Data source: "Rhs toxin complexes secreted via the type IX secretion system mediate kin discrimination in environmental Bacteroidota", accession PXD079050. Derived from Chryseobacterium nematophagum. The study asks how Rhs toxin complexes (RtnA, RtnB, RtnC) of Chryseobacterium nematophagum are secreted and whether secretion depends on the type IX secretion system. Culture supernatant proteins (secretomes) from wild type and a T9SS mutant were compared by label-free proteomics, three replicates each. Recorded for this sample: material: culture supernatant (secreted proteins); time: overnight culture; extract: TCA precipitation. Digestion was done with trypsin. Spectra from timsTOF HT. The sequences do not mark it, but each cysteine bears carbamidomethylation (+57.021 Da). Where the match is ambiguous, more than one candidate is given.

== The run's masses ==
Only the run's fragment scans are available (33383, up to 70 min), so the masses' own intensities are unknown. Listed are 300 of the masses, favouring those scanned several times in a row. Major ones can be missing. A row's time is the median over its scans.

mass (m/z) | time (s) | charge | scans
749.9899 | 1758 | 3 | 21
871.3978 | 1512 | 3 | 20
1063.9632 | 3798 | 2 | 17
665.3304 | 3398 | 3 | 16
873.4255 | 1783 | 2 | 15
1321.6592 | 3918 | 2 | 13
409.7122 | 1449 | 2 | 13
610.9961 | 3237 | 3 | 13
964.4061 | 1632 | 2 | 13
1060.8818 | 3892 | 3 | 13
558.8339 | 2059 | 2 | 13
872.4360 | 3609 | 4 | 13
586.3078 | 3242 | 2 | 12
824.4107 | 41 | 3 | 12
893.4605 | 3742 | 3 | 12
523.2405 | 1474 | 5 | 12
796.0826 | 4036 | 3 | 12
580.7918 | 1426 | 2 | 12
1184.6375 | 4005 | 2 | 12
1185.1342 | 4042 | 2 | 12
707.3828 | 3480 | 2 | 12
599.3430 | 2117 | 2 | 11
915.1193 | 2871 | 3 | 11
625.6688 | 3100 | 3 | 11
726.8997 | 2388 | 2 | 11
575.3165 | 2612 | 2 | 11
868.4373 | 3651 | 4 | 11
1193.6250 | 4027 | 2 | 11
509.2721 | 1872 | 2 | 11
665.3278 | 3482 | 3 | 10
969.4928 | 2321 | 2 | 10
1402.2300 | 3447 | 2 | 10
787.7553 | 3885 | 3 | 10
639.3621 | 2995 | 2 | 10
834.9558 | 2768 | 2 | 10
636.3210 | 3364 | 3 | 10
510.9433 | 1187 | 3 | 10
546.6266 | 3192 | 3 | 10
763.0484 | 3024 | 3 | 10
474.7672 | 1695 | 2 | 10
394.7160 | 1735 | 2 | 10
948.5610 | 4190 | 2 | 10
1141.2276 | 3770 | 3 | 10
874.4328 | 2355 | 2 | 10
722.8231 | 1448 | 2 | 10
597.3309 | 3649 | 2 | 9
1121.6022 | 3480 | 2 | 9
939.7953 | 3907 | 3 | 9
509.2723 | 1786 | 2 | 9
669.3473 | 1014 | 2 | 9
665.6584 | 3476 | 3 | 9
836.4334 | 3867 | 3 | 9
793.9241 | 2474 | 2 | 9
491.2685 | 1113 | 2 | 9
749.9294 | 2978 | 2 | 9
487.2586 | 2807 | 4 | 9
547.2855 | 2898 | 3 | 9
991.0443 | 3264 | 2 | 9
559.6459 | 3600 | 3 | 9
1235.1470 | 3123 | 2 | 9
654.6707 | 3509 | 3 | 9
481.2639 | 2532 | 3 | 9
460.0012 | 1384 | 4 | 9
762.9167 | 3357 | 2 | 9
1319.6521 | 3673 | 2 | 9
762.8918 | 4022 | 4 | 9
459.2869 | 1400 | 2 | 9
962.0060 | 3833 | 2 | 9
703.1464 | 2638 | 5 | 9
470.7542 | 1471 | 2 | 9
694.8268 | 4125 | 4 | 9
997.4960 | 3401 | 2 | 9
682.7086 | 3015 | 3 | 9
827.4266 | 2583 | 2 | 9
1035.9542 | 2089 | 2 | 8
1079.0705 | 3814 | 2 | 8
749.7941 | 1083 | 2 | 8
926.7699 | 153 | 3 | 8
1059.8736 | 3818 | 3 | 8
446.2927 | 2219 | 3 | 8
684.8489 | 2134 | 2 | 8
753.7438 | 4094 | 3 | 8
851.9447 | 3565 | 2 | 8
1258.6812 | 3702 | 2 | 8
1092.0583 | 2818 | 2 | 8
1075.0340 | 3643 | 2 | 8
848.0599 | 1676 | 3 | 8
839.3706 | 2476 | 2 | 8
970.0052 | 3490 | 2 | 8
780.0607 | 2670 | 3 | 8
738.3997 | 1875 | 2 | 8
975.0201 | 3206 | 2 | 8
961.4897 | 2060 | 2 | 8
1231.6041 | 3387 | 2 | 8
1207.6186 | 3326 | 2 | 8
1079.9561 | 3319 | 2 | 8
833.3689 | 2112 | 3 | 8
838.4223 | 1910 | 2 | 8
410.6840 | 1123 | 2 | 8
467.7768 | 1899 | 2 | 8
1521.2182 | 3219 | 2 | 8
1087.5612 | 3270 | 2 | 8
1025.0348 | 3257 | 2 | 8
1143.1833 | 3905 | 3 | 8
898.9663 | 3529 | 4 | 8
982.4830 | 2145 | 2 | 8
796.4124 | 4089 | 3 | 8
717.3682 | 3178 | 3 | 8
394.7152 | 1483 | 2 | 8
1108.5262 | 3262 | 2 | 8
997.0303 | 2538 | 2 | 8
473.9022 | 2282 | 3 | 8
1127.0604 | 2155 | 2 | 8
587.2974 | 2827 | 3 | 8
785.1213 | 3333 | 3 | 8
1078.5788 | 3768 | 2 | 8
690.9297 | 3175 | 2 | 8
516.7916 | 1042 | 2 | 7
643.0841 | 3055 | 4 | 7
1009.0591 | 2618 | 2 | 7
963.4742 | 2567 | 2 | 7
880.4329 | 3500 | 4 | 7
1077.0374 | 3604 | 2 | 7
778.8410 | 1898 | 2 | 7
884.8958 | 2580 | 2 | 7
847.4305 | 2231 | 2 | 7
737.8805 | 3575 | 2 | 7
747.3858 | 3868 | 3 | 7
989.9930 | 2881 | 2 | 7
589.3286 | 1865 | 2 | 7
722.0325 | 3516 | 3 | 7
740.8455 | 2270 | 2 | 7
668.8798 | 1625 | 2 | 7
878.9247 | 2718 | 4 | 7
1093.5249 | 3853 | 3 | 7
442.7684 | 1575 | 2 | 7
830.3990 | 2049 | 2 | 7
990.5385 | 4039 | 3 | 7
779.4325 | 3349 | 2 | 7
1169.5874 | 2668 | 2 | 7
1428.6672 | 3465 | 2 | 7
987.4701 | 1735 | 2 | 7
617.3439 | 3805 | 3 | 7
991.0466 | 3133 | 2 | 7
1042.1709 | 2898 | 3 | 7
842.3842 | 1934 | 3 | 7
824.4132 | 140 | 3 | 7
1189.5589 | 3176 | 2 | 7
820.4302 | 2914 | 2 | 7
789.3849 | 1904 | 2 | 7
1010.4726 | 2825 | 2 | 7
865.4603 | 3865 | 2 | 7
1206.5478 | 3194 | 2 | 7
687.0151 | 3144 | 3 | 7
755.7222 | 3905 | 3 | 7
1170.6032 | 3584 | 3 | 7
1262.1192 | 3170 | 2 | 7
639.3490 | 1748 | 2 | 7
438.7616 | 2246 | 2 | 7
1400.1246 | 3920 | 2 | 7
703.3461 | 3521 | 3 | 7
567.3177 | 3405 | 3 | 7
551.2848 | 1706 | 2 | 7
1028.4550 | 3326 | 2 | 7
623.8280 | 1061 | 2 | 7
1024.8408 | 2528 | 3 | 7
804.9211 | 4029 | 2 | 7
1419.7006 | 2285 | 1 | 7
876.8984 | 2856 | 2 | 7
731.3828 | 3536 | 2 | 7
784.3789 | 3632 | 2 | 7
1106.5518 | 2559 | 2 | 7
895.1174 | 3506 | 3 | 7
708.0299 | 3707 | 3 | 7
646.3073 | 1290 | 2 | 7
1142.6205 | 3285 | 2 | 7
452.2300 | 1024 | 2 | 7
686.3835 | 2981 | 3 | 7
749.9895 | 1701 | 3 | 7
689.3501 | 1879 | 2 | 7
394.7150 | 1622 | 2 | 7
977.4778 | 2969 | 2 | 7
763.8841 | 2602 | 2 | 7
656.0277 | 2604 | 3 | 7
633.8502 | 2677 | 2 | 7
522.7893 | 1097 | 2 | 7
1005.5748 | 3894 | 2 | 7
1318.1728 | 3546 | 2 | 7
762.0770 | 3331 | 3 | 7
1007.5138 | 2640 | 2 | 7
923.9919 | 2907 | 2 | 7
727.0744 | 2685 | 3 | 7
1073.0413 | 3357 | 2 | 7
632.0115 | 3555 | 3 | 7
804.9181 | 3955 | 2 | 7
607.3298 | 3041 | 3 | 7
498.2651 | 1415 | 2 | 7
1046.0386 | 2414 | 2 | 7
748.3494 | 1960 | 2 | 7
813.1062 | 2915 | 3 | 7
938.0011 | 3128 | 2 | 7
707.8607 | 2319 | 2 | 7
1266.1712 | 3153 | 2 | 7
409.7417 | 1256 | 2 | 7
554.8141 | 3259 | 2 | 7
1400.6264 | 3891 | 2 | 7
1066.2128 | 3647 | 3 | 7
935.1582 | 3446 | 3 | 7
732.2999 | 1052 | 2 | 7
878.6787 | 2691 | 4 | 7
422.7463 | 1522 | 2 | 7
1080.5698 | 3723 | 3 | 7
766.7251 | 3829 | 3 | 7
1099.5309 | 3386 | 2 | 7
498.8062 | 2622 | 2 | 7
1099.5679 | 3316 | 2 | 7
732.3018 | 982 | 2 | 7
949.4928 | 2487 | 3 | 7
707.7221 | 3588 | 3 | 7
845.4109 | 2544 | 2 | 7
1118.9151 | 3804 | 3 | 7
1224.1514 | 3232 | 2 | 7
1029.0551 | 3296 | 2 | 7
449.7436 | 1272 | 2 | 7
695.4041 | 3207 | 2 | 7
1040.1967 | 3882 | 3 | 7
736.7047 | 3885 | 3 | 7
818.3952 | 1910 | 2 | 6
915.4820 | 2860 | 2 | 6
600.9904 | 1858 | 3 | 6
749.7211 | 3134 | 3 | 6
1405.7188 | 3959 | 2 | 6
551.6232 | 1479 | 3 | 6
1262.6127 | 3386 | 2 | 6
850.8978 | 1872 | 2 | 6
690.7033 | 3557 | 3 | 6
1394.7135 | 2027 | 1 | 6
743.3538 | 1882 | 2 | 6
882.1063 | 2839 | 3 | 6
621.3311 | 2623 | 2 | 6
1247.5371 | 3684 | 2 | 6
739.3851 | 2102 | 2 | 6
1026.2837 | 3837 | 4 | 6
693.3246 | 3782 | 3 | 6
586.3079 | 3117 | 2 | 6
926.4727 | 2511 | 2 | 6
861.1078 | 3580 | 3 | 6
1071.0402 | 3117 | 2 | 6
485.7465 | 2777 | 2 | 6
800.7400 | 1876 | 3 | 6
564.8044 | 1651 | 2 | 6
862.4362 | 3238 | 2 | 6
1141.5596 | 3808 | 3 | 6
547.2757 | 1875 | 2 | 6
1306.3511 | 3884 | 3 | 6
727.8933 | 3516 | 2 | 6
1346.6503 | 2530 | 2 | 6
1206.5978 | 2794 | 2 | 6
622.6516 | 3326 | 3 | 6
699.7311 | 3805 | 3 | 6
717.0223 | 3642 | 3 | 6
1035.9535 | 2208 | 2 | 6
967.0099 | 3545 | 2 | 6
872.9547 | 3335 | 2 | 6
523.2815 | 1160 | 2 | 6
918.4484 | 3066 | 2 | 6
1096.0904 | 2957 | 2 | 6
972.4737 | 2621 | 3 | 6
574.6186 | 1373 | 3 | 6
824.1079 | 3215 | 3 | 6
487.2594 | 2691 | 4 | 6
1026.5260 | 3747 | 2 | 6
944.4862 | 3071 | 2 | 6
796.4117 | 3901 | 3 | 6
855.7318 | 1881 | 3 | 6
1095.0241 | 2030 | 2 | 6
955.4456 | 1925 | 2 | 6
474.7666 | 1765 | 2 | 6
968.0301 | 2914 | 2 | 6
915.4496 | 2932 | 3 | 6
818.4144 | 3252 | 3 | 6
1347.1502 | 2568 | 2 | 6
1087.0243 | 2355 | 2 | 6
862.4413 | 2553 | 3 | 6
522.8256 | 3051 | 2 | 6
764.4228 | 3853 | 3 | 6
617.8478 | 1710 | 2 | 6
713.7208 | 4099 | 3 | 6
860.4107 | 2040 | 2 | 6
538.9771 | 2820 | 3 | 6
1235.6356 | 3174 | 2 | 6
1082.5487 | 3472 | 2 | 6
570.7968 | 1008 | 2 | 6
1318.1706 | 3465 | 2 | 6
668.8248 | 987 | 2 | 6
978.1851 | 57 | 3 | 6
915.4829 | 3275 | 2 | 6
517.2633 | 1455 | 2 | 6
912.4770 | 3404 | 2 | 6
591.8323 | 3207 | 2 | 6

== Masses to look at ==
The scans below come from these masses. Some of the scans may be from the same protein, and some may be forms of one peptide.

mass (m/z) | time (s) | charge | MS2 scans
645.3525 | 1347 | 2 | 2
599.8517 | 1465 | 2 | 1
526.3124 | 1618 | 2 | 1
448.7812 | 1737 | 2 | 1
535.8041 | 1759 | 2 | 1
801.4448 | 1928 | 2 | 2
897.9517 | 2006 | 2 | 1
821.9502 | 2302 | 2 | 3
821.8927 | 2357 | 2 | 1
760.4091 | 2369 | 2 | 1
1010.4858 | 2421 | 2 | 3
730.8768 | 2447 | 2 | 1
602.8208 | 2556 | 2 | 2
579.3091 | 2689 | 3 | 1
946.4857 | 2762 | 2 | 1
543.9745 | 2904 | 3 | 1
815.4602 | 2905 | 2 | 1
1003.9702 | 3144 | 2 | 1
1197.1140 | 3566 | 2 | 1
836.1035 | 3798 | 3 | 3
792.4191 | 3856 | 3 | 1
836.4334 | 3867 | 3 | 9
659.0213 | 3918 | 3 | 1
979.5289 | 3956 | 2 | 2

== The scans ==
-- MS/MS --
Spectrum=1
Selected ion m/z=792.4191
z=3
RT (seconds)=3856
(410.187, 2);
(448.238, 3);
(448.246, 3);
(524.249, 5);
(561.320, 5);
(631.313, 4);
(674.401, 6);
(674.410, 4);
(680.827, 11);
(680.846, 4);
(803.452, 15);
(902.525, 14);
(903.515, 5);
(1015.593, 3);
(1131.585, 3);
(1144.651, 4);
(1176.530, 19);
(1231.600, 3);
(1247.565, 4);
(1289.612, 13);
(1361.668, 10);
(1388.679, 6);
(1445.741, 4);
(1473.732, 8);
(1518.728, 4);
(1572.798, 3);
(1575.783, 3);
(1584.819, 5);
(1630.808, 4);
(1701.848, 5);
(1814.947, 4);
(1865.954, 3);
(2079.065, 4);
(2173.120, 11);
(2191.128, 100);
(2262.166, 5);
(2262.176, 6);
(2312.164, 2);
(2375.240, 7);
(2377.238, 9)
Peak assignments: 448.238 [y4], 561.320 [y5], 674.410 [y6], 803.452 [y7], 902.525 [y8], 1015.593 [y9], 1144.651 [y10], 1865.954 [y16], 2191.128 [y19], 2262.166 [y20], 1131.585 [y20^2+], 1231.600 [b11], 680.827 [b12^2+], 1473.732 [b13], 1572.798 [b14], 1701.848 [b15], 1814.947 [b16], 2173.120 [y19-H2O], 1445.741 [a13], 2375.240 [p]
Possible identities: {"IAPDLNHNQLDEIVELIAETK": "99%"}
Source protein: Dihydroorotate dehydrogenase (quinone) (pyrD, A0A3M7TM93)

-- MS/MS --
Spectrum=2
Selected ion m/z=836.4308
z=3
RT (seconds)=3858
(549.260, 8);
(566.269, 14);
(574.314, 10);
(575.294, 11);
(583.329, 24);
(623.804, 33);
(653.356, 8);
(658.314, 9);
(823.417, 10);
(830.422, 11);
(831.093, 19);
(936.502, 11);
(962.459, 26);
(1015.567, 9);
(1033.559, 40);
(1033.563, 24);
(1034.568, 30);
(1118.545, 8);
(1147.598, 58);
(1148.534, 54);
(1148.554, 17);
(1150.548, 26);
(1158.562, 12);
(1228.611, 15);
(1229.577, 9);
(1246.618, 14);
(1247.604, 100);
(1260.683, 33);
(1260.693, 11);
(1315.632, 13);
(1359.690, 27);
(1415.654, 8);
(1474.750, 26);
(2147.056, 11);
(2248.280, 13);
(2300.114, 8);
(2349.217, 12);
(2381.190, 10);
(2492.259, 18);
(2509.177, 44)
Peak assignments: 823.417 [y7], 936.502 [y8], 1033.559 [y9], 1147.598 [y10], 1260.683 [y11], 2349.217 [y20], 549.260 [b5], 962.459 [b9], 1148.534 [b10], 1247.604 [b11], 1474.750 [b13], 2147.056 [b19], 1229.577 [b11-H2O], 830.422 [p-H2O^3+], 1034.568 [y9 iso1]
Possible identities: {"SAFDKN(deam)GIQWVINPLDEFALTK": "60%", "SAFDKNGIQ(deam)WVINPLDEFALTK": "25%"}
The peaks do not settle the modification site.
Source protein: Electron transfer flavoprotein subunit beta (D1631_11605, A0A3M7TG19)

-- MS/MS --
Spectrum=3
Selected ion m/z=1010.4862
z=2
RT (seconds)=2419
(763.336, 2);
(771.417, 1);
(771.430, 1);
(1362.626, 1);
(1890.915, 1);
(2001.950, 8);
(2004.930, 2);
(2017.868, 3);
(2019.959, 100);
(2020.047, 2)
Peak assignments: 2019.959 [p]
Possible identities: {"DVDIYVYLYELM(ox)PNEK": "30%"}
Source protein: Xaa-Pro dipeptidyl-peptidase C-terminal domain-containing protein (D1632_14480, A0A3M7L846), if the peptide is right

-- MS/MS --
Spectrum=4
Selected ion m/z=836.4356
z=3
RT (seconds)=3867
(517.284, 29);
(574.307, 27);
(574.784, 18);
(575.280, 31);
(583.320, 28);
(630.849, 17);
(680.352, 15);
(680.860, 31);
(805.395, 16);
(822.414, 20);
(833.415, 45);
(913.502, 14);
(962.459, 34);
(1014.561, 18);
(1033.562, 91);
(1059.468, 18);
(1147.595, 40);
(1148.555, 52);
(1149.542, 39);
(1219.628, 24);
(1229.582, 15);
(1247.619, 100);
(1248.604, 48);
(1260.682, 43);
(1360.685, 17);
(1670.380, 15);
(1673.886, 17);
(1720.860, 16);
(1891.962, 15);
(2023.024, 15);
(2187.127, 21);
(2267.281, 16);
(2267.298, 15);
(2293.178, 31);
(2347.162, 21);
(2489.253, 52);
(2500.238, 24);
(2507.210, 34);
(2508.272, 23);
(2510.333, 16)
Peak assignments: 1033.562 [y9], 517.284 [y9^2+], 1147.595 [y10], 574.307 [y10^2+], 1260.682 [y11], 630.849 [y11^2+], 833.415 [b8], 962.459 [b9], 1148.555 [b10], 1247.619 [b11], 1360.685 [b12], 680.860 [b12^2+], 805.395 [y7-H2O], 1229.582 [b11-H2O]
Possible identities: {"SAFDKNGIQ(deam)WVINPLDEFALTK": "80%", "SAFDKN(deam)GIQWVINPLDEFALTK": "10%"}
The peaks do not settle the modification site.
Source protein: Electron transfer flavoprotein subunit beta (D1631_11605, A0A3M7TG19)

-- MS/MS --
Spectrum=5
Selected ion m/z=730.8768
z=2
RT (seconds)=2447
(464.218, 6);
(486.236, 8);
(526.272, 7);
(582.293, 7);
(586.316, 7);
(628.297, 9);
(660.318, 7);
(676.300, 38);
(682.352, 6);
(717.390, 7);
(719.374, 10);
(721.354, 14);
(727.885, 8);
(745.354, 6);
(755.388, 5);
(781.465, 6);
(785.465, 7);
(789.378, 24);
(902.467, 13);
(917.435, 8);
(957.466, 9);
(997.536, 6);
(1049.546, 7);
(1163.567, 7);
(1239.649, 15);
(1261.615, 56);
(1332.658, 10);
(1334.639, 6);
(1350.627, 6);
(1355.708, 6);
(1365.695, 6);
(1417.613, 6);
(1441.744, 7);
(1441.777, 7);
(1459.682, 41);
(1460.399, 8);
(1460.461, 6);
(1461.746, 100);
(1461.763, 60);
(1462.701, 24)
Peak assignments: 464.218 [y4], 676.300 [y6], 789.378 [y7], 902.467 [y8], 1049.546 [y9], 1261.615 [y11], 1332.658 [y12], 785.465 [b7], 997.536 [b9]
Possible identities: {"KAPDFILPDMEGK": "99%"}
Source protein: AhpC/TSA family protein (D1631_03555, A0A3M7TBZ7)

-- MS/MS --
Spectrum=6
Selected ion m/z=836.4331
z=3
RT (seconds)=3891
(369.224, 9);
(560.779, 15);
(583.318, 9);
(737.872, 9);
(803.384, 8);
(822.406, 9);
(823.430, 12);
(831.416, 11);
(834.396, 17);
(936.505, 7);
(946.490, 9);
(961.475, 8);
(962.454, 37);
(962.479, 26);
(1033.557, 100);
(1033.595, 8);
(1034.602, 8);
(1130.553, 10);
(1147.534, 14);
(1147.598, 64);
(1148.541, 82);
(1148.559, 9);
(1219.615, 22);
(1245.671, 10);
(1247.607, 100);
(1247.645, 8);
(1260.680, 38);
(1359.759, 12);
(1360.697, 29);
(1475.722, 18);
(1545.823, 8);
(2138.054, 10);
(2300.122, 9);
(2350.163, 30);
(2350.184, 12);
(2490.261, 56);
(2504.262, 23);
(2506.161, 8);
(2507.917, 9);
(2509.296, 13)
Peak assignments: 823.430 [y7], 936.505 [y8], 1033.557 [y9], 1147.598 [y10], 1260.680 [y11], 1359.759 [y12], 1545.823 [y13], 834.396 [b8], 962.454 [b9], 1148.541 [b10], 1247.607 [b11], 1360.697 [b12], 737.872 [b13^2+], 1130.553 [b20^2+], 1219.615 [a11]
Possible identities: {"SAFDKN(deam)GIQWVINPLDEFALTK": "80%"}
Source protein: Electron transfer flavoprotein subunit beta (D1631_11605, A0A3M7TG19), if the peptide is right

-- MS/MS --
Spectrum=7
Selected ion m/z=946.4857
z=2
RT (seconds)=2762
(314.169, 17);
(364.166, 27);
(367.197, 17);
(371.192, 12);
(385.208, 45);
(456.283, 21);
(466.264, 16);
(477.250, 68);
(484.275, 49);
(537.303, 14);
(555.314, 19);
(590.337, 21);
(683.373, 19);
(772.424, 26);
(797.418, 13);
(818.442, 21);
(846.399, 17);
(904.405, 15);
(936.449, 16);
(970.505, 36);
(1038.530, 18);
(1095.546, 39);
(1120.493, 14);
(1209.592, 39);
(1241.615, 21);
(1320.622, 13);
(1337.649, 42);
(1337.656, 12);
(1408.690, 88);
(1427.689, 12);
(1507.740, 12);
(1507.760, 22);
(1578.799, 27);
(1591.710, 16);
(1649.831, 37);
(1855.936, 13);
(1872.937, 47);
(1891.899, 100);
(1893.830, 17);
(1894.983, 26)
Peak assignments: 364.166 [y3], 477.250 [y4], 590.337 [y5], 818.442 [y7], 1038.530 [y9], 1095.546 [y10], 1209.592 [y11], 1337.649 [y12], 1408.690 [y13], 1507.760 [y14], 1578.799 [y15], 1649.831 [y16], 314.169 [b3], 385.208 [b4], 484.275 [b5], 555.314 [b6], 683.373 [b7], 797.418 [b8], 1320.622 [y12-NH3], 367.197 [b4-H2O], 466.264 [b5-H2O], 537.303 [b6-H2O], 456.283 [a5]
Possible identities: {"EIAAVAQNGGYDLILCGK": "99%"}
Source protein: Electron transfer flavoprotein subunit beta (D1631_11605, A0A3M7TG19)

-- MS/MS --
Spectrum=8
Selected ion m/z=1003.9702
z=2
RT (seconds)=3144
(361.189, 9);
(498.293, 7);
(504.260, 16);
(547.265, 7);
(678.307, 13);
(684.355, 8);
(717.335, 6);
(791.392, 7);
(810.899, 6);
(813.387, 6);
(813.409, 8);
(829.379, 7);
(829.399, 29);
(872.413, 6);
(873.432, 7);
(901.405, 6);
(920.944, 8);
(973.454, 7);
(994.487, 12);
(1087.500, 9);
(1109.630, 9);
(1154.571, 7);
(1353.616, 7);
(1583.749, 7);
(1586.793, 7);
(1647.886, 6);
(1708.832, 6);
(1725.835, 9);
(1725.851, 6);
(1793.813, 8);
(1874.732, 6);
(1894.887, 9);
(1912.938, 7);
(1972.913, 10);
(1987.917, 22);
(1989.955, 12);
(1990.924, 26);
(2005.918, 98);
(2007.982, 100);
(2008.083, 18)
Peak assignments: 504.260 [y4], 829.399 [y7], 973.454 [y9], 1087.500 [y10], 1793.813 [y15], 361.189 [b3], 547.265 [b4], 678.307 [b5], 791.392 [b6]
Possible identities: {"NVFWMLENGSPNNPTMR": "99%"}
Source protein: Cytochrome C (D1632_16880, A0A3M7L5I2)

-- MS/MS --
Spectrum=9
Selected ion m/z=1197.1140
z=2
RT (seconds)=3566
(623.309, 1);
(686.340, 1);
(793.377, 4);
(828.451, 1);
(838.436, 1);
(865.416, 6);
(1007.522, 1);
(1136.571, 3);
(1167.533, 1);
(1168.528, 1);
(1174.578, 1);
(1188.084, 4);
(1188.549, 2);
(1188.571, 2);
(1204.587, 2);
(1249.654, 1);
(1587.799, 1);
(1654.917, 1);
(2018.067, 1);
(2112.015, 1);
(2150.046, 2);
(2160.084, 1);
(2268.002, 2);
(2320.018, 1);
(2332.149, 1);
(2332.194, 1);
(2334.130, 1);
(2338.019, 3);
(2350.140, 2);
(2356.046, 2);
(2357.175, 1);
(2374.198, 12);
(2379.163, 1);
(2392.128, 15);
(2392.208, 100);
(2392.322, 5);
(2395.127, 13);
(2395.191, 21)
Peak assignments: none
Possible identities: no confident match

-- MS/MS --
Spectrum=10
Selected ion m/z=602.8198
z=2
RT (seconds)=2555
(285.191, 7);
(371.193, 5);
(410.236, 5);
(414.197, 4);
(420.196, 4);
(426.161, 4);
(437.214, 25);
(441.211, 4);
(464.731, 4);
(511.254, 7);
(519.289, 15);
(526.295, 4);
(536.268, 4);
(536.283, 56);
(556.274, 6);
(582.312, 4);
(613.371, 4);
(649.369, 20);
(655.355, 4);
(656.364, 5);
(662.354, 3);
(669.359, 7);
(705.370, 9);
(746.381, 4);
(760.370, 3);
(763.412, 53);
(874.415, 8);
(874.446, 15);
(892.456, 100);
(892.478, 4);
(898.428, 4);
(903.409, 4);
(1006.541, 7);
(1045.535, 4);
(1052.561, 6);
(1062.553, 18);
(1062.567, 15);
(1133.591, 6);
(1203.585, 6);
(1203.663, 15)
Peak assignments: 437.214 [y3], 536.283 [y4], 649.369 [y5], 763.412 [y6], 892.456 [y7], 1062.553 [y9], 1133.591 [y10], 556.274 [b6], 669.359 [b7], 746.381 [y6-NH3], 874.446 [y7-H2O], 1045.535 [y9-NH3], 371.193 [AGIE internal], 414.197 [GIEN internal]
Possible identities: {"AAGIENIVFDR": "99%"}
Source protein: Large ribosomal subunit protein uL18 (rplR, A0A3M7LGA2)

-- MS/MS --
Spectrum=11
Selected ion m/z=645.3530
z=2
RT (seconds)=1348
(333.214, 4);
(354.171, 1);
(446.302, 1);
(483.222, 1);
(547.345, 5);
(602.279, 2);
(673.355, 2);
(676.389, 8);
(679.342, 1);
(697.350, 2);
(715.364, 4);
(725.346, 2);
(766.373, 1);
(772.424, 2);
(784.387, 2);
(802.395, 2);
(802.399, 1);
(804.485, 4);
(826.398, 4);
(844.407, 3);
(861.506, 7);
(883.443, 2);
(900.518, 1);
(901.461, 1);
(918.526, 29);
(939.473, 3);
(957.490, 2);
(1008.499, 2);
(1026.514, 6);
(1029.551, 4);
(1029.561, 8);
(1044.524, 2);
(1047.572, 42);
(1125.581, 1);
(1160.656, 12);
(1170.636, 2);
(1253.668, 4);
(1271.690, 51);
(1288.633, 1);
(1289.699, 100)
Peak assignments: 333.214 [y3], 446.302 [y4], 547.345 [y5], 676.389 [y6], 804.485 [y7], 861.506 [y8], 918.526 [y9], 1047.572 [y10], 1160.656 [y11], 844.407 [b8], 957.490 [b9], 1044.524 [b10], 900.518 [y9-H2O], 1029.561 [y10-H2O], 354.171 [b3-H2O], 725.346 [b7-H2O], 826.398 [b8-H2O], 939.473 [b9-H2O], 1026.514 [b10-H2O], 1125.581 [b11-H2O], 1289.699 [p]
Possible identities: {"EIEGGKETISVK": "99%"}
Source protein: Electron transfer flavoprotein subunit beta (D1631_11605, A0A3M7TG19)

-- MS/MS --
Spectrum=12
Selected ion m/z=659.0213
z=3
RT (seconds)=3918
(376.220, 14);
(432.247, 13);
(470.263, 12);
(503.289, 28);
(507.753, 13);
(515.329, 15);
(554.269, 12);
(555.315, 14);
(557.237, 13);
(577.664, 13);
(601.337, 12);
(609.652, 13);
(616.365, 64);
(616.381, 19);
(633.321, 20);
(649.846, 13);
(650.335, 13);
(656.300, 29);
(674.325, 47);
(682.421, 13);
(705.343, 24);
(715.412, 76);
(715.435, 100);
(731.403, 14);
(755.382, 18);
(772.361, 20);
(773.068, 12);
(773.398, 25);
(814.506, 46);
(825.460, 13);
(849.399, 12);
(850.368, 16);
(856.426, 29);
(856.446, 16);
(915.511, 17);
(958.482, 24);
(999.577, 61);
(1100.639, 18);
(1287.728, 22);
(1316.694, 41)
Peak assignments: none
Possible identities: not identified
A peptide near this m/z would explain some peaks: VACETLVTTGQVVLAGEVK [z=3] - 432.247 [y4], 616.365 [y6], 715.435 [y7], 814.506 [y8], 999.577 [y10]

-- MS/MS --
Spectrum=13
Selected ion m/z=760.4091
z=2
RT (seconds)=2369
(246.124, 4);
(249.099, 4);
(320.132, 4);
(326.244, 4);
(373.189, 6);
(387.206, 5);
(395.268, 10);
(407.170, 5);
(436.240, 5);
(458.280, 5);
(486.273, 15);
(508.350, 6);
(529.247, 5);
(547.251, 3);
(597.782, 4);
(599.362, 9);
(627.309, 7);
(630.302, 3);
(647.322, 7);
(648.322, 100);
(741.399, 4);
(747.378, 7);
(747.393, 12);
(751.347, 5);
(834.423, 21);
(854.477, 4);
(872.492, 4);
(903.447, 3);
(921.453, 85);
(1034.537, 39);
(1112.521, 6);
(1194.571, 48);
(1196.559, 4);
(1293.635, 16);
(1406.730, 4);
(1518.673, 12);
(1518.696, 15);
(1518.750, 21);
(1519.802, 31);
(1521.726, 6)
Peak assignments: 436.240 [y4], 648.322 [y6], 747.393 [y7], 834.423 [y8], 921.453 [y9], 1034.537 [y10], 1194.571 [y11], 597.782 [y11^2+], 1293.635 [y12], 647.322 [y12^2+], 1406.730 [y13], 326.244 [b3], 486.273 [b4], 599.362 [b5], 872.492 [b8], 630.302 [y6-H2O], 903.447 [y9-H2O], 854.477 [b8-H2O], 458.280 [a4], 1519.802 [p], 373.189 [LVC internal]
Possible identities: {"ILVCISSVPDTTSK": "99%"}
Source protein: Electron transfer flavoprotein subunit beta (D1631_11605, A0A3M7TG19)

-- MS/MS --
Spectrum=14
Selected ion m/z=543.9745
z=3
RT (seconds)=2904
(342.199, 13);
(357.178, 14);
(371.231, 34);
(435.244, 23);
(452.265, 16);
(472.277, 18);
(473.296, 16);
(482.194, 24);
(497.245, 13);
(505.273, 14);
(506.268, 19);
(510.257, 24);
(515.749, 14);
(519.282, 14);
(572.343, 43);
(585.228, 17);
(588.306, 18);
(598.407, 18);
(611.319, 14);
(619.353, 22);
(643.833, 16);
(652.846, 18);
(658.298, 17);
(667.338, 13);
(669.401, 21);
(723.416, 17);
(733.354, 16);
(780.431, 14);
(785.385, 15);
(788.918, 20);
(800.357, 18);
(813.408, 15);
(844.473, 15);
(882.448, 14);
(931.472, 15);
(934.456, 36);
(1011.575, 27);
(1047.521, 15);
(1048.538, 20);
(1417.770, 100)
Peak assignments: 506.268 [y4], 619.353 [y5], 934.456 [y8], 652.846 [y11^2+], 1417.770 [y12], 1011.575 [b9], 643.833 [y11-H2O^2+], 371.231 [LEK internal]
Possible identities: {"VLLEKLDAELVEMK": "90%"}
Source protein: (Fe-S)-binding protein (D1632_01075, A0A3M7LES1)

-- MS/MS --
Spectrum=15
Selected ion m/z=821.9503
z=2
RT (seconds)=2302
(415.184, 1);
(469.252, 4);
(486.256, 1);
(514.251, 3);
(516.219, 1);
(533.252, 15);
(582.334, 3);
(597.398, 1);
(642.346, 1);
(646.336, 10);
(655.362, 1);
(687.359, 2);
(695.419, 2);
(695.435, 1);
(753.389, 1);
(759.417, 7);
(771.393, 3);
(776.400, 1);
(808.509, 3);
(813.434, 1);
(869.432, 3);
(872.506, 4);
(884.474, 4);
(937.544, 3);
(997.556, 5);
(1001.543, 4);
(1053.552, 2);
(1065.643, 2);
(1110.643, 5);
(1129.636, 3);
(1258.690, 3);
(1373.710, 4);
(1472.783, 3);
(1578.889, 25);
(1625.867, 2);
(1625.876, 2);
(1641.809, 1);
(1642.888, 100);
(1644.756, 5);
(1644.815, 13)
Peak assignments: 533.252 [y4], 646.336 [y5], 759.417 [y6], 872.506 [y7], 1001.543 [y8], 1129.636 [y9], 1258.690 [y10], 1373.710 [y11], 687.359 [y11^2+], 1472.783 [y12], 514.251 [b5], 642.346 [b6], 771.393 [b7], 884.474 [b8], 997.556 [b9], 1110.643 [b10], 469.252 [y4-CH4SO], 516.219 [y4-NH3], 582.334 [y5-CH4SO], 695.419 [y6-CH4SO], 808.509 [y7-CH4SO], 937.544 [y8-CH4SO], 1065.643 [y9-CH4SO], 655.362 [y11-CH4SO^2+], 486.256 [a5], 813.434 [p-NH3^2+], 1642.888 [p]
Possible identities: {"GLVDEKELIIPNM(ox)R": "99%"}
Source protein: Electron transfer flavoprotein subunit beta (D1631_11605, A0A3M7TG19)

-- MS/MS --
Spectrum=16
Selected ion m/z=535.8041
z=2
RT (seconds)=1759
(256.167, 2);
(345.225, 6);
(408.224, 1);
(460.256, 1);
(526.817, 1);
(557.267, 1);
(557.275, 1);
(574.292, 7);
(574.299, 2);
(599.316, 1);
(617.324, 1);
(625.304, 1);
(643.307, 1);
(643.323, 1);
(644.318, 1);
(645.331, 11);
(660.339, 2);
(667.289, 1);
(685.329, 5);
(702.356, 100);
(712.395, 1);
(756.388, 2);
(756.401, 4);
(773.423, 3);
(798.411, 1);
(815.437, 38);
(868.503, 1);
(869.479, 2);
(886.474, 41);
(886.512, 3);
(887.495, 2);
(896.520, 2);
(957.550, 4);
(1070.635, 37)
Peak assignments: 345.225 [y3], 460.256 [y4], 574.292 [y5], 645.331 [y6], 702.356 [y7], 815.437 [y8], 408.224 [y8^2+], 886.474 [y9], 256.167 [b3], 557.267 [y5-NH3], 685.329 [y7-NH3], 798.411 [y8-NH3]
Possible identities: {"ALAIGANDAVR": "99%"}
Source protein: Electron transfer flavoprotein subunit beta (D1631_11605, A0A3M7TG19)

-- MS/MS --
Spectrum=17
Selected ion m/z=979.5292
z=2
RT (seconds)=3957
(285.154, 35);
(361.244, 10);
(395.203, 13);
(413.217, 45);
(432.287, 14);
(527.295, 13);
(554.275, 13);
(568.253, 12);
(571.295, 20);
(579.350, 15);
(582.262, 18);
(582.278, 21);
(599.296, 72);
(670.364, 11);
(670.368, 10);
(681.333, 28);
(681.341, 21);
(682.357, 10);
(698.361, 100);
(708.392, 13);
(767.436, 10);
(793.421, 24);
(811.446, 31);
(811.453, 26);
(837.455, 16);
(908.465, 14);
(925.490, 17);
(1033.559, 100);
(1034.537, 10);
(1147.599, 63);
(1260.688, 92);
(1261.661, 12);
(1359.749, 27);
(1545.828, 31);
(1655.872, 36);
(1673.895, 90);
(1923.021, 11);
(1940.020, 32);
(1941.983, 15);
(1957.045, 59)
Peak assignments: 361.244 [y3], 432.287 [y4], 579.350 [y5], 708.392 [y6], 1033.559 [y9], 1147.599 [y10], 1260.688 [y11], 1359.749 [y12], 1545.828 [y13], 1673.895 [y14], 837.455 [y14^2+], 285.154 [b3], 413.217 [b4], 599.296 [b5], 698.361 [b6], 811.446 [b7], 925.490 [b8], 1655.872 [y14-H2O], 395.203 [b4-H2O], 582.262 [b5-NH3], 681.333 [b6-NH3], 908.465 [b8-NH3], 571.295 [a5], 670.368 [a6], 527.295 [IQWV internal]
Possible identities: {"NGIQWVINPLDEFALTK": "99%"}
Source protein: Electron transfer flavoprotein subunit beta (D1631_11605, A0A3M7TG19)

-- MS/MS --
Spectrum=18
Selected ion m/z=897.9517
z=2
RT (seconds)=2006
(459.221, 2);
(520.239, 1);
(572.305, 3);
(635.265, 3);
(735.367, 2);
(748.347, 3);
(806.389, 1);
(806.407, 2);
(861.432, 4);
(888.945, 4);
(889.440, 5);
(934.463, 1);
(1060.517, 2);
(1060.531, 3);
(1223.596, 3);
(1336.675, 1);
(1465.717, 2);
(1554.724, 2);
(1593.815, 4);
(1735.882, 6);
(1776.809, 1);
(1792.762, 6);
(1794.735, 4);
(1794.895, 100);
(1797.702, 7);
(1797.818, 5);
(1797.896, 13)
Peak assignments: 520.239 [y5], 635.265 [y6], 748.347 [y7], 861.432 [y8], 1060.531 [y10], 1223.596 [y11], 1336.675 [y12], 1465.717 [y13], 1593.815 [y14], 459.221 [b4], 572.305 [b5], 735.367 [b6], 806.407 [b7], 934.463 [b8], 888.945 [p-H2O^2+], 889.440 [p-NH3^2+], 1794.895 [p]
Possible identities: {"SNKEIYAQLIDDNSGK": "99%"}
Source protein: Large ribosomal subunit protein uL18 (rplR, A0A3M7LGA2)

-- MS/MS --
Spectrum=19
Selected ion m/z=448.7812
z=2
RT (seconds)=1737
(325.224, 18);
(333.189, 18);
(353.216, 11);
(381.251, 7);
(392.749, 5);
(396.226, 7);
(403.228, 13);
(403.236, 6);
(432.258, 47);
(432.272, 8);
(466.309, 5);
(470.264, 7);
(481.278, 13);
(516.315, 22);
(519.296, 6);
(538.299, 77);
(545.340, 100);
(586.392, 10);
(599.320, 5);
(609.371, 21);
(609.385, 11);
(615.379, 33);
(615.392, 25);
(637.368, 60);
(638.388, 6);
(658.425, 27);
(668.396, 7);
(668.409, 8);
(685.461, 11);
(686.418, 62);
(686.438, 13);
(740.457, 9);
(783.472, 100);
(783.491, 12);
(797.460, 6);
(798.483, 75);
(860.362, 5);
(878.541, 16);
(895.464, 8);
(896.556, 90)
Peak assignments: 403.228 [y4], 516.315 [y5], 615.379 [y6], 686.418 [y7], 783.472 [y8], 381.251 [b4], 896.556 [p]
Possible identities: {"LPAVIAGQK": "99%"}
Source protein: Electron transfer flavoprotein subunit beta (D1631_11605, A0A3M7TG19)

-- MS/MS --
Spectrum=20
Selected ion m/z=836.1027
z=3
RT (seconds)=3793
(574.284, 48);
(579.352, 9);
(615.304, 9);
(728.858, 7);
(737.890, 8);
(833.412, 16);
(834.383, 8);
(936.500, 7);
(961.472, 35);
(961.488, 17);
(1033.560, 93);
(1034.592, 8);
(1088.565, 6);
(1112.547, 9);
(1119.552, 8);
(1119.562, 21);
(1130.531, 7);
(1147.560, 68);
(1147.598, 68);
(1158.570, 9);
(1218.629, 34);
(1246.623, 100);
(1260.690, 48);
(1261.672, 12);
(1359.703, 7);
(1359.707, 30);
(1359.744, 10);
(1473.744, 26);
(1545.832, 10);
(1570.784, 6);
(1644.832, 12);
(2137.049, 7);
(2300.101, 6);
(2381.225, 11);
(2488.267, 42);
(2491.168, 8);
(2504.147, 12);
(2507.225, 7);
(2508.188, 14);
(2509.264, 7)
Relative to scan 17, the neutral mass is about 548.24 Da heavier. The peaks in common include that scan's y5, y9, y10, y11, y12 and y13. Moved by the same mass: that scan's b3 to 833.412 (b8 here), b4 to 961.472 (b9 here), b5 to 1147.560 (b10 here), b6 to 1246.623 (b11 here), b7 to 1359.707 (b12 here).
Peak assignments: 579.352 [y5], 936.500 [y8], 1033.560 [y9], 1147.598 [y10], 1260.690 [y11], 1359.744 [y12], 1545.832 [y13], 833.412 [b8], 961.472 [b9], 1147.560 [b10], 574.284 [b10^2+], 1246.623 [b11], 1359.707 [b12], 1473.744 [b13], 1570.784 [b14], 1130.531 [b10-NH3], 615.304 [b11-NH3^2+], 728.858 [b13-NH3^2+], 1119.562 [a10], 1218.629 [a11]
Possible identities: {"SAFDKNGIQWVINPLDEFALTK": "90%"}
Source protein: Electron transfer flavoprotein subunit beta (D1631_11605, A0A3M7TG19)

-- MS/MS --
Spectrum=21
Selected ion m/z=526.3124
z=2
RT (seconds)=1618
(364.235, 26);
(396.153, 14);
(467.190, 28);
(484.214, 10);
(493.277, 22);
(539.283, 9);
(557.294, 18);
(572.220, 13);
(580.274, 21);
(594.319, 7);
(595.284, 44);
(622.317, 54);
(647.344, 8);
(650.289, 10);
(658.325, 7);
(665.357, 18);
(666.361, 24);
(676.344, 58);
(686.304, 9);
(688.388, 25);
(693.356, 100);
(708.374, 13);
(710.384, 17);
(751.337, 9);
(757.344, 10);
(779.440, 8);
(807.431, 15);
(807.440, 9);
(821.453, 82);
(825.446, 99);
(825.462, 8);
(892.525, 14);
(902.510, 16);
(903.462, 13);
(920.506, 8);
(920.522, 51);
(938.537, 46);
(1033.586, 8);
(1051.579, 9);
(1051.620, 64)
Peak assignments: 688.388 [y6], 825.446 [y7], 938.537 [y8], 364.235 [b3], 493.277 [b4], 622.317 [b5], 693.356 [b6], 821.453 [b7], 920.522 [b8], 807.440 [y7-H2O], 902.510 [b8-H2O], 665.357 [a6], 892.525 [a8], 1051.620 [p], 396.153 [HEE internal], 467.190 [HEEA internal]
Possible identities: {"LLHEEAKVI": "99%"}
Source protein: Electron transfer flavoprotein subunit beta (D1631_11605, A0A3M7TG19)

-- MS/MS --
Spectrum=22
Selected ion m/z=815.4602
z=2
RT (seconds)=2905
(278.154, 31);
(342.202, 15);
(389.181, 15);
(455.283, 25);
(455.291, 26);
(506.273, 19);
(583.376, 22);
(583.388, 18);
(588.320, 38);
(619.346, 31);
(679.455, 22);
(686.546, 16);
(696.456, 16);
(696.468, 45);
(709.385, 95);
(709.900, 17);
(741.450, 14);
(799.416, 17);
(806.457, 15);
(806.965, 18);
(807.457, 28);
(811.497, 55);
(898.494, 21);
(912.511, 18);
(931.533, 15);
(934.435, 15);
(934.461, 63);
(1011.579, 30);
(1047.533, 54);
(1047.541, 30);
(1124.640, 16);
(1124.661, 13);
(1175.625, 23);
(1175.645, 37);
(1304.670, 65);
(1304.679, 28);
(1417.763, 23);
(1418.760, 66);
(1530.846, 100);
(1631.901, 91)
Same neutral mass as scan 14, in a different charge state and at about the same time. The peaks in common include scan 14's b9, y4, y5, y8 and y12.
Peak assignments: 278.154 [y2], 506.273 [y4], 619.346 [y5], 934.461 [y8], 1047.541 [y9], 1175.625 [y10], 588.320 [y10^2+], 1304.679 [y11], 1417.763 [y12], 709.385 [y12^2+], 1530.846 [y13], 455.283 [b4], 583.376 [b5], 696.468 [b6], 811.497 [b7], 1011.579 [b9], 1124.661 [b10], 389.181 [y3-H2O], 806.457 [p-H2O^2+], 342.202 [ELV internal], 806.965 [p-H2O^2+ iso1]
Possible identities: {"VLLEKLDAELVEMK": "99%"}
Source protein: (Fe-S)-binding protein (D1632_01075, A0A3M7LES1)

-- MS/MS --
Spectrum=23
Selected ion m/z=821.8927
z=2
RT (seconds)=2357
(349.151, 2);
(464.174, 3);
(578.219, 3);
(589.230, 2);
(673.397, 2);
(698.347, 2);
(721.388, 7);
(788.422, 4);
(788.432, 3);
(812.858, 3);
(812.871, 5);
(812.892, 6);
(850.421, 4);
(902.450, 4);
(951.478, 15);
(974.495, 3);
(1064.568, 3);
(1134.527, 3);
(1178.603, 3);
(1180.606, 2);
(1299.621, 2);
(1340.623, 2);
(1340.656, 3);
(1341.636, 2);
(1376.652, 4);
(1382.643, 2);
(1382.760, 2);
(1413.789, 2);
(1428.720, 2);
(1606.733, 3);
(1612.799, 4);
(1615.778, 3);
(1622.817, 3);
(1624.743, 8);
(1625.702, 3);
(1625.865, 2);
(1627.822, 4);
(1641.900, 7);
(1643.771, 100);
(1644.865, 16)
Peak assignments: 721.388 [y6], 850.421 [y7], 951.478 [y8], 1064.568 [y9], 1178.603 [y10], 349.151 [b3], 464.174 [b4], 578.219 [b5], 812.871 [p-NH3^2+]
Possible identities: {"YNADNITEGQELFK selected as M+1": "90%"}
Source protein: Cytochrome C (D1632_16880, A0A3M7L5I2)

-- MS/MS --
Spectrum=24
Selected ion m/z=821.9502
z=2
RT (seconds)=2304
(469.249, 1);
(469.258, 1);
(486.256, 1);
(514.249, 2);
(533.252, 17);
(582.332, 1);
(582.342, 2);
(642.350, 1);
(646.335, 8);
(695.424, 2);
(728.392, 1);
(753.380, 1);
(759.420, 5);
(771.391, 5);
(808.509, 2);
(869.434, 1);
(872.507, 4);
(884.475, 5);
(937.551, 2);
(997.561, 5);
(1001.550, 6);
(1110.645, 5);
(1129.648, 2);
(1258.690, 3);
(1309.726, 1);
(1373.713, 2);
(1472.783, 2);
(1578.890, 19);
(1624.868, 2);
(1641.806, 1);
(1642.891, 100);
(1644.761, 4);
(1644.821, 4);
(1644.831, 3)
Same precursor as scan 15 and at about the same time. Shared peaks include scan 15's y5, y6, y7, y8, y9, y10, y11 and y12.
Peak assignments: 533.252 [y4], 646.335 [y5], 759.420 [y6], 872.507 [y7], 1001.550 [y8], 1129.648 [y9], 1258.690 [y10], 1373.713 [y11], 1472.783 [y12], 514.249 [b5], 642.350 [b6], 771.391 [b7], 884.475 [b8], 997.561 [b9], 1110.645 [b10], 582.342 [y5-CH4SO], 695.424 [y6-CH4SO], 808.509 [y7-CH4SO], 937.551 [y8-CH4SO], 753.380 [b7-H2O], 486.256 [a5], 1642.891 [p]
Possible identities: {"GLVDEKELIIPNM(ox)R": "99%"}
Source protein: Electron transfer flavoprotein subunit beta (D1631_11605, A0A3M7TG19)

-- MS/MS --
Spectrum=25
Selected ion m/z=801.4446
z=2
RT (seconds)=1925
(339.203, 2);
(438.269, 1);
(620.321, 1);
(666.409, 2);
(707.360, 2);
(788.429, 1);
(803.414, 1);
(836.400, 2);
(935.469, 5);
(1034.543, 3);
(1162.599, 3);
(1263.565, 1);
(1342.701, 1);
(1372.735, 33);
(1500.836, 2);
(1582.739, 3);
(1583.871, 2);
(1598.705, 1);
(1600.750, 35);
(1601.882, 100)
Peak assignments: 620.321 [y6], 707.360 [y7], 836.400 [y8], 935.469 [y9], 1034.543 [y10], 1162.599 [y11], 1372.735 [y13], 1500.836 [y14], 1601.882 [p], 339.203 [PLQ internal], 438.269 [PLQV internal]
Possible identities: {"TKPLQVVESASSEVK": "99%"}
Source protein: Electron transfer flavoprotein subunit beta (D1631_11605, A0A3M7TG19)

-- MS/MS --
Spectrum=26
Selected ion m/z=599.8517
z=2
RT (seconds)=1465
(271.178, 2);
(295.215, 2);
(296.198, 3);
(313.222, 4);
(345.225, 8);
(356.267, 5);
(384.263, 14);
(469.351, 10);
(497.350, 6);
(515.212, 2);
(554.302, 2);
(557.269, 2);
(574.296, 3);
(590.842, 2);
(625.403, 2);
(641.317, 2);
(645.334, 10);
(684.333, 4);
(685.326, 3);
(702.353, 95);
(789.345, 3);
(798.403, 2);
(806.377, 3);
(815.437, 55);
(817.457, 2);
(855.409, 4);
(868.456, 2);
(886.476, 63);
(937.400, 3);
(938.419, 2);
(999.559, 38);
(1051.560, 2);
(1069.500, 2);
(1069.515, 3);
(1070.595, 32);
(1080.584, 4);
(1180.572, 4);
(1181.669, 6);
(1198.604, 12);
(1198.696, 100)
Compared with scan 16, this peptide measures about 128.10 Da heavier. The peaks in common include that scan's y3, y5, y6, y7, y8 and y9. Moved by the same mass: that scan's b3 to 384.263 (b4 here).
Peak assignments: 345.225 [y3], 574.296 [y5], 645.334 [y6], 702.353 [y7], 815.437 [y8], 886.476 [y9], 999.559 [y10], 1070.595 [y11], 313.222 [b3], 384.263 [b4], 497.350 [b5], 625.403 [b7], 557.269 [y5-NH3], 685.326 [y7-NH3], 798.403 [y8-NH3], 868.456 [y9-H2O], 295.215 [b3-H2O], 296.198 [b3-NH3], 356.267 [a4], 469.351 [a5], 590.842 [p-H2O^2+], 1198.696 [p]
Possible identities: {"KALAIGANDAVR": "99%"}
Source protein: Electron transfer flavoprotein subunit beta (D1631_11605, A0A3M7TG19)

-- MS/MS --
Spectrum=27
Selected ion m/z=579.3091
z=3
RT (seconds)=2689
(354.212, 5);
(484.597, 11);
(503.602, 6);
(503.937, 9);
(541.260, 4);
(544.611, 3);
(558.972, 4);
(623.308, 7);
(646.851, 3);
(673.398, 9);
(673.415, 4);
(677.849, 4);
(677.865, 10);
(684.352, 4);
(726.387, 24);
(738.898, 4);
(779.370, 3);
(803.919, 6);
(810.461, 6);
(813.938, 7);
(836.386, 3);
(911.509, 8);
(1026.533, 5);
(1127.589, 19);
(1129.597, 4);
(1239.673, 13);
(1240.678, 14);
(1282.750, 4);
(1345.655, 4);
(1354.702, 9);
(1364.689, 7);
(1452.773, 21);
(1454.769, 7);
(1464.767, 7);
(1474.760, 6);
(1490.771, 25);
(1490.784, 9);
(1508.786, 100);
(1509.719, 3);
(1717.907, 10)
Peak assignments: 673.398 [y5], 810.461 [y6], 911.509 [y7], 1026.533 [y8], 1127.589 [y9], 1240.678 [y10], 1354.702 [y11], 677.865 [y11^2+], 726.387 [y12^2+], 1508.786 [y13], 503.602 [y13^3+], 1490.771 [y13-H2O], 1345.655 [b13-NH3], 541.260 [PNLTD internal], 503.937 [y13^3+ iso1]
Possible identities: {"GGIGPNLTDTHWINIK": "99%"}
Source protein: Cytochrome C (D1632_16880, A0A3M7L5I2)

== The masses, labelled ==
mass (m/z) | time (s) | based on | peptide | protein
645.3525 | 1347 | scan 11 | EIEGGKETISVK | Electron transfer flavoprotein subunit beta (A0A3M7TG19)
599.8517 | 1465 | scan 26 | KALAIGANDAVR | Electron transfer flavoprotein subunit beta (A0A3M7TG19)
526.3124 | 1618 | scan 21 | LLHEEAKVI | Electron transfer flavoprotein subunit beta (A0A3M7TG19)
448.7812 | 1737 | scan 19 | LPAVIAGQK | Electron transfer flavoprotein subunit beta (A0A3M7TG19)
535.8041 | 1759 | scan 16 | ALAIGANDAVR | Electron transfer flavoprotein subunit beta (A0A3M7TG19)
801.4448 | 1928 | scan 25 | TKPLQVVESASSEVK | Electron transfer flavoprotein subunit beta (A0A3M7TG19)
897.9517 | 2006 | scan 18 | SNKEIYAQLIDDNSGK | rplR
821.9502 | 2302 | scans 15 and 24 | GLVDEKELIIPNM(ox)R | Electron transfer flavoprotein subunit beta (A0A3M7TG19)
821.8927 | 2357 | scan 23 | YNADNITEGQELFK selected as M+1 | Cytochrome C (A0A3M7L5I2)
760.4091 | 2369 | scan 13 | ILVCISSVPDTTSK | Electron transfer flavoprotein subunit beta (A0A3M7TG19)
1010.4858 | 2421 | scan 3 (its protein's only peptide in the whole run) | DVDIYVYLYELM(ox)PNEK (only a guess) | Xaa-Pro dipeptidyl-peptidase C-terminal domain-containing protein (A0A3M7L846), if the peptide is right (rests on one peptide)
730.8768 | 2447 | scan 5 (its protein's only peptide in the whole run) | KAPDFILPDMEGK | AhpC/TSA family protein (A0A3M7TBZ7) (rests on one peptide)
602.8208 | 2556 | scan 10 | AAGIENIVFDR | rplR
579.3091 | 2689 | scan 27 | GGIGPNLTDTHWINIK | Cytochrome C (A0A3M7L5I2)
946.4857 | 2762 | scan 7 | EIAAVAQNGGYDLILCGK | Electron transfer flavoprotein subunit beta (A0A3M7TG19)
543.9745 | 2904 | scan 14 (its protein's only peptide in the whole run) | VLLEKLDAELVEMK | (Fe-S)-binding protein (A0A3M7LES1) (rests on one peptide)
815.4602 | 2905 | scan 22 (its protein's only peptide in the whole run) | VLLEKLDAELVEMK | (Fe-S)-binding protein (A0A3M7LES1) (rests on one peptide)
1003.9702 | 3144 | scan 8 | NVFWMLENGSPNNPTMR | Cytochrome C (A0A3M7L5I2)
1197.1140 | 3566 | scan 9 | unlabelled | -
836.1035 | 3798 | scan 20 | SAFDKNGIQWVINPLDEFALTK | Electron transfer flavoprotein subunit beta (A0A3M7TG19)
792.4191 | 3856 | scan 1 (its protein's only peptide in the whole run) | IAPDLNHNQLDEIVELIAETK | pyrD (rests on one peptide)
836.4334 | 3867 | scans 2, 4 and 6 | SAFDKNGIQ(deam)WVINPLDEFALTK (site uncertain) | Electron transfer flavoprotein subunit beta (A0A3M7TG19)
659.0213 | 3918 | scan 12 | unlabelled | -
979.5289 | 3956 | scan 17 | NGIQWVINPLDEFALTK | Electron transfer flavoprotein subunit beta (A0A3M7TG19)

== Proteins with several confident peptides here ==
- Scans 2, 4, 7, 11, 13, 15, 16, 17, 19, 20, 21, 24, 25 and 26: 11 peptides of Electron transfer flavoprotein subunit beta (D1631_11605, A0A3M7TG19). These scans cover residues 3-16, 24-45, 73-84, 98-115, 156-190, 197-211 and 240-248 of its 248 residues. Scan 6 may belong here too.
- Scans 8, 23 and 27: 3 peptides of Cytochrome C (D1632_16880, A0A3M7L5I2). These scans cover residues 180-193, 206-221 and 228-244 of its 295 residues.
- Scans 10 and 18: 2 peptides of Large ribosomal subunit protein uL18 (rplR, A0A3M7LGA2). These scans cover residues 34-49 and 84-94 of its 117 residues.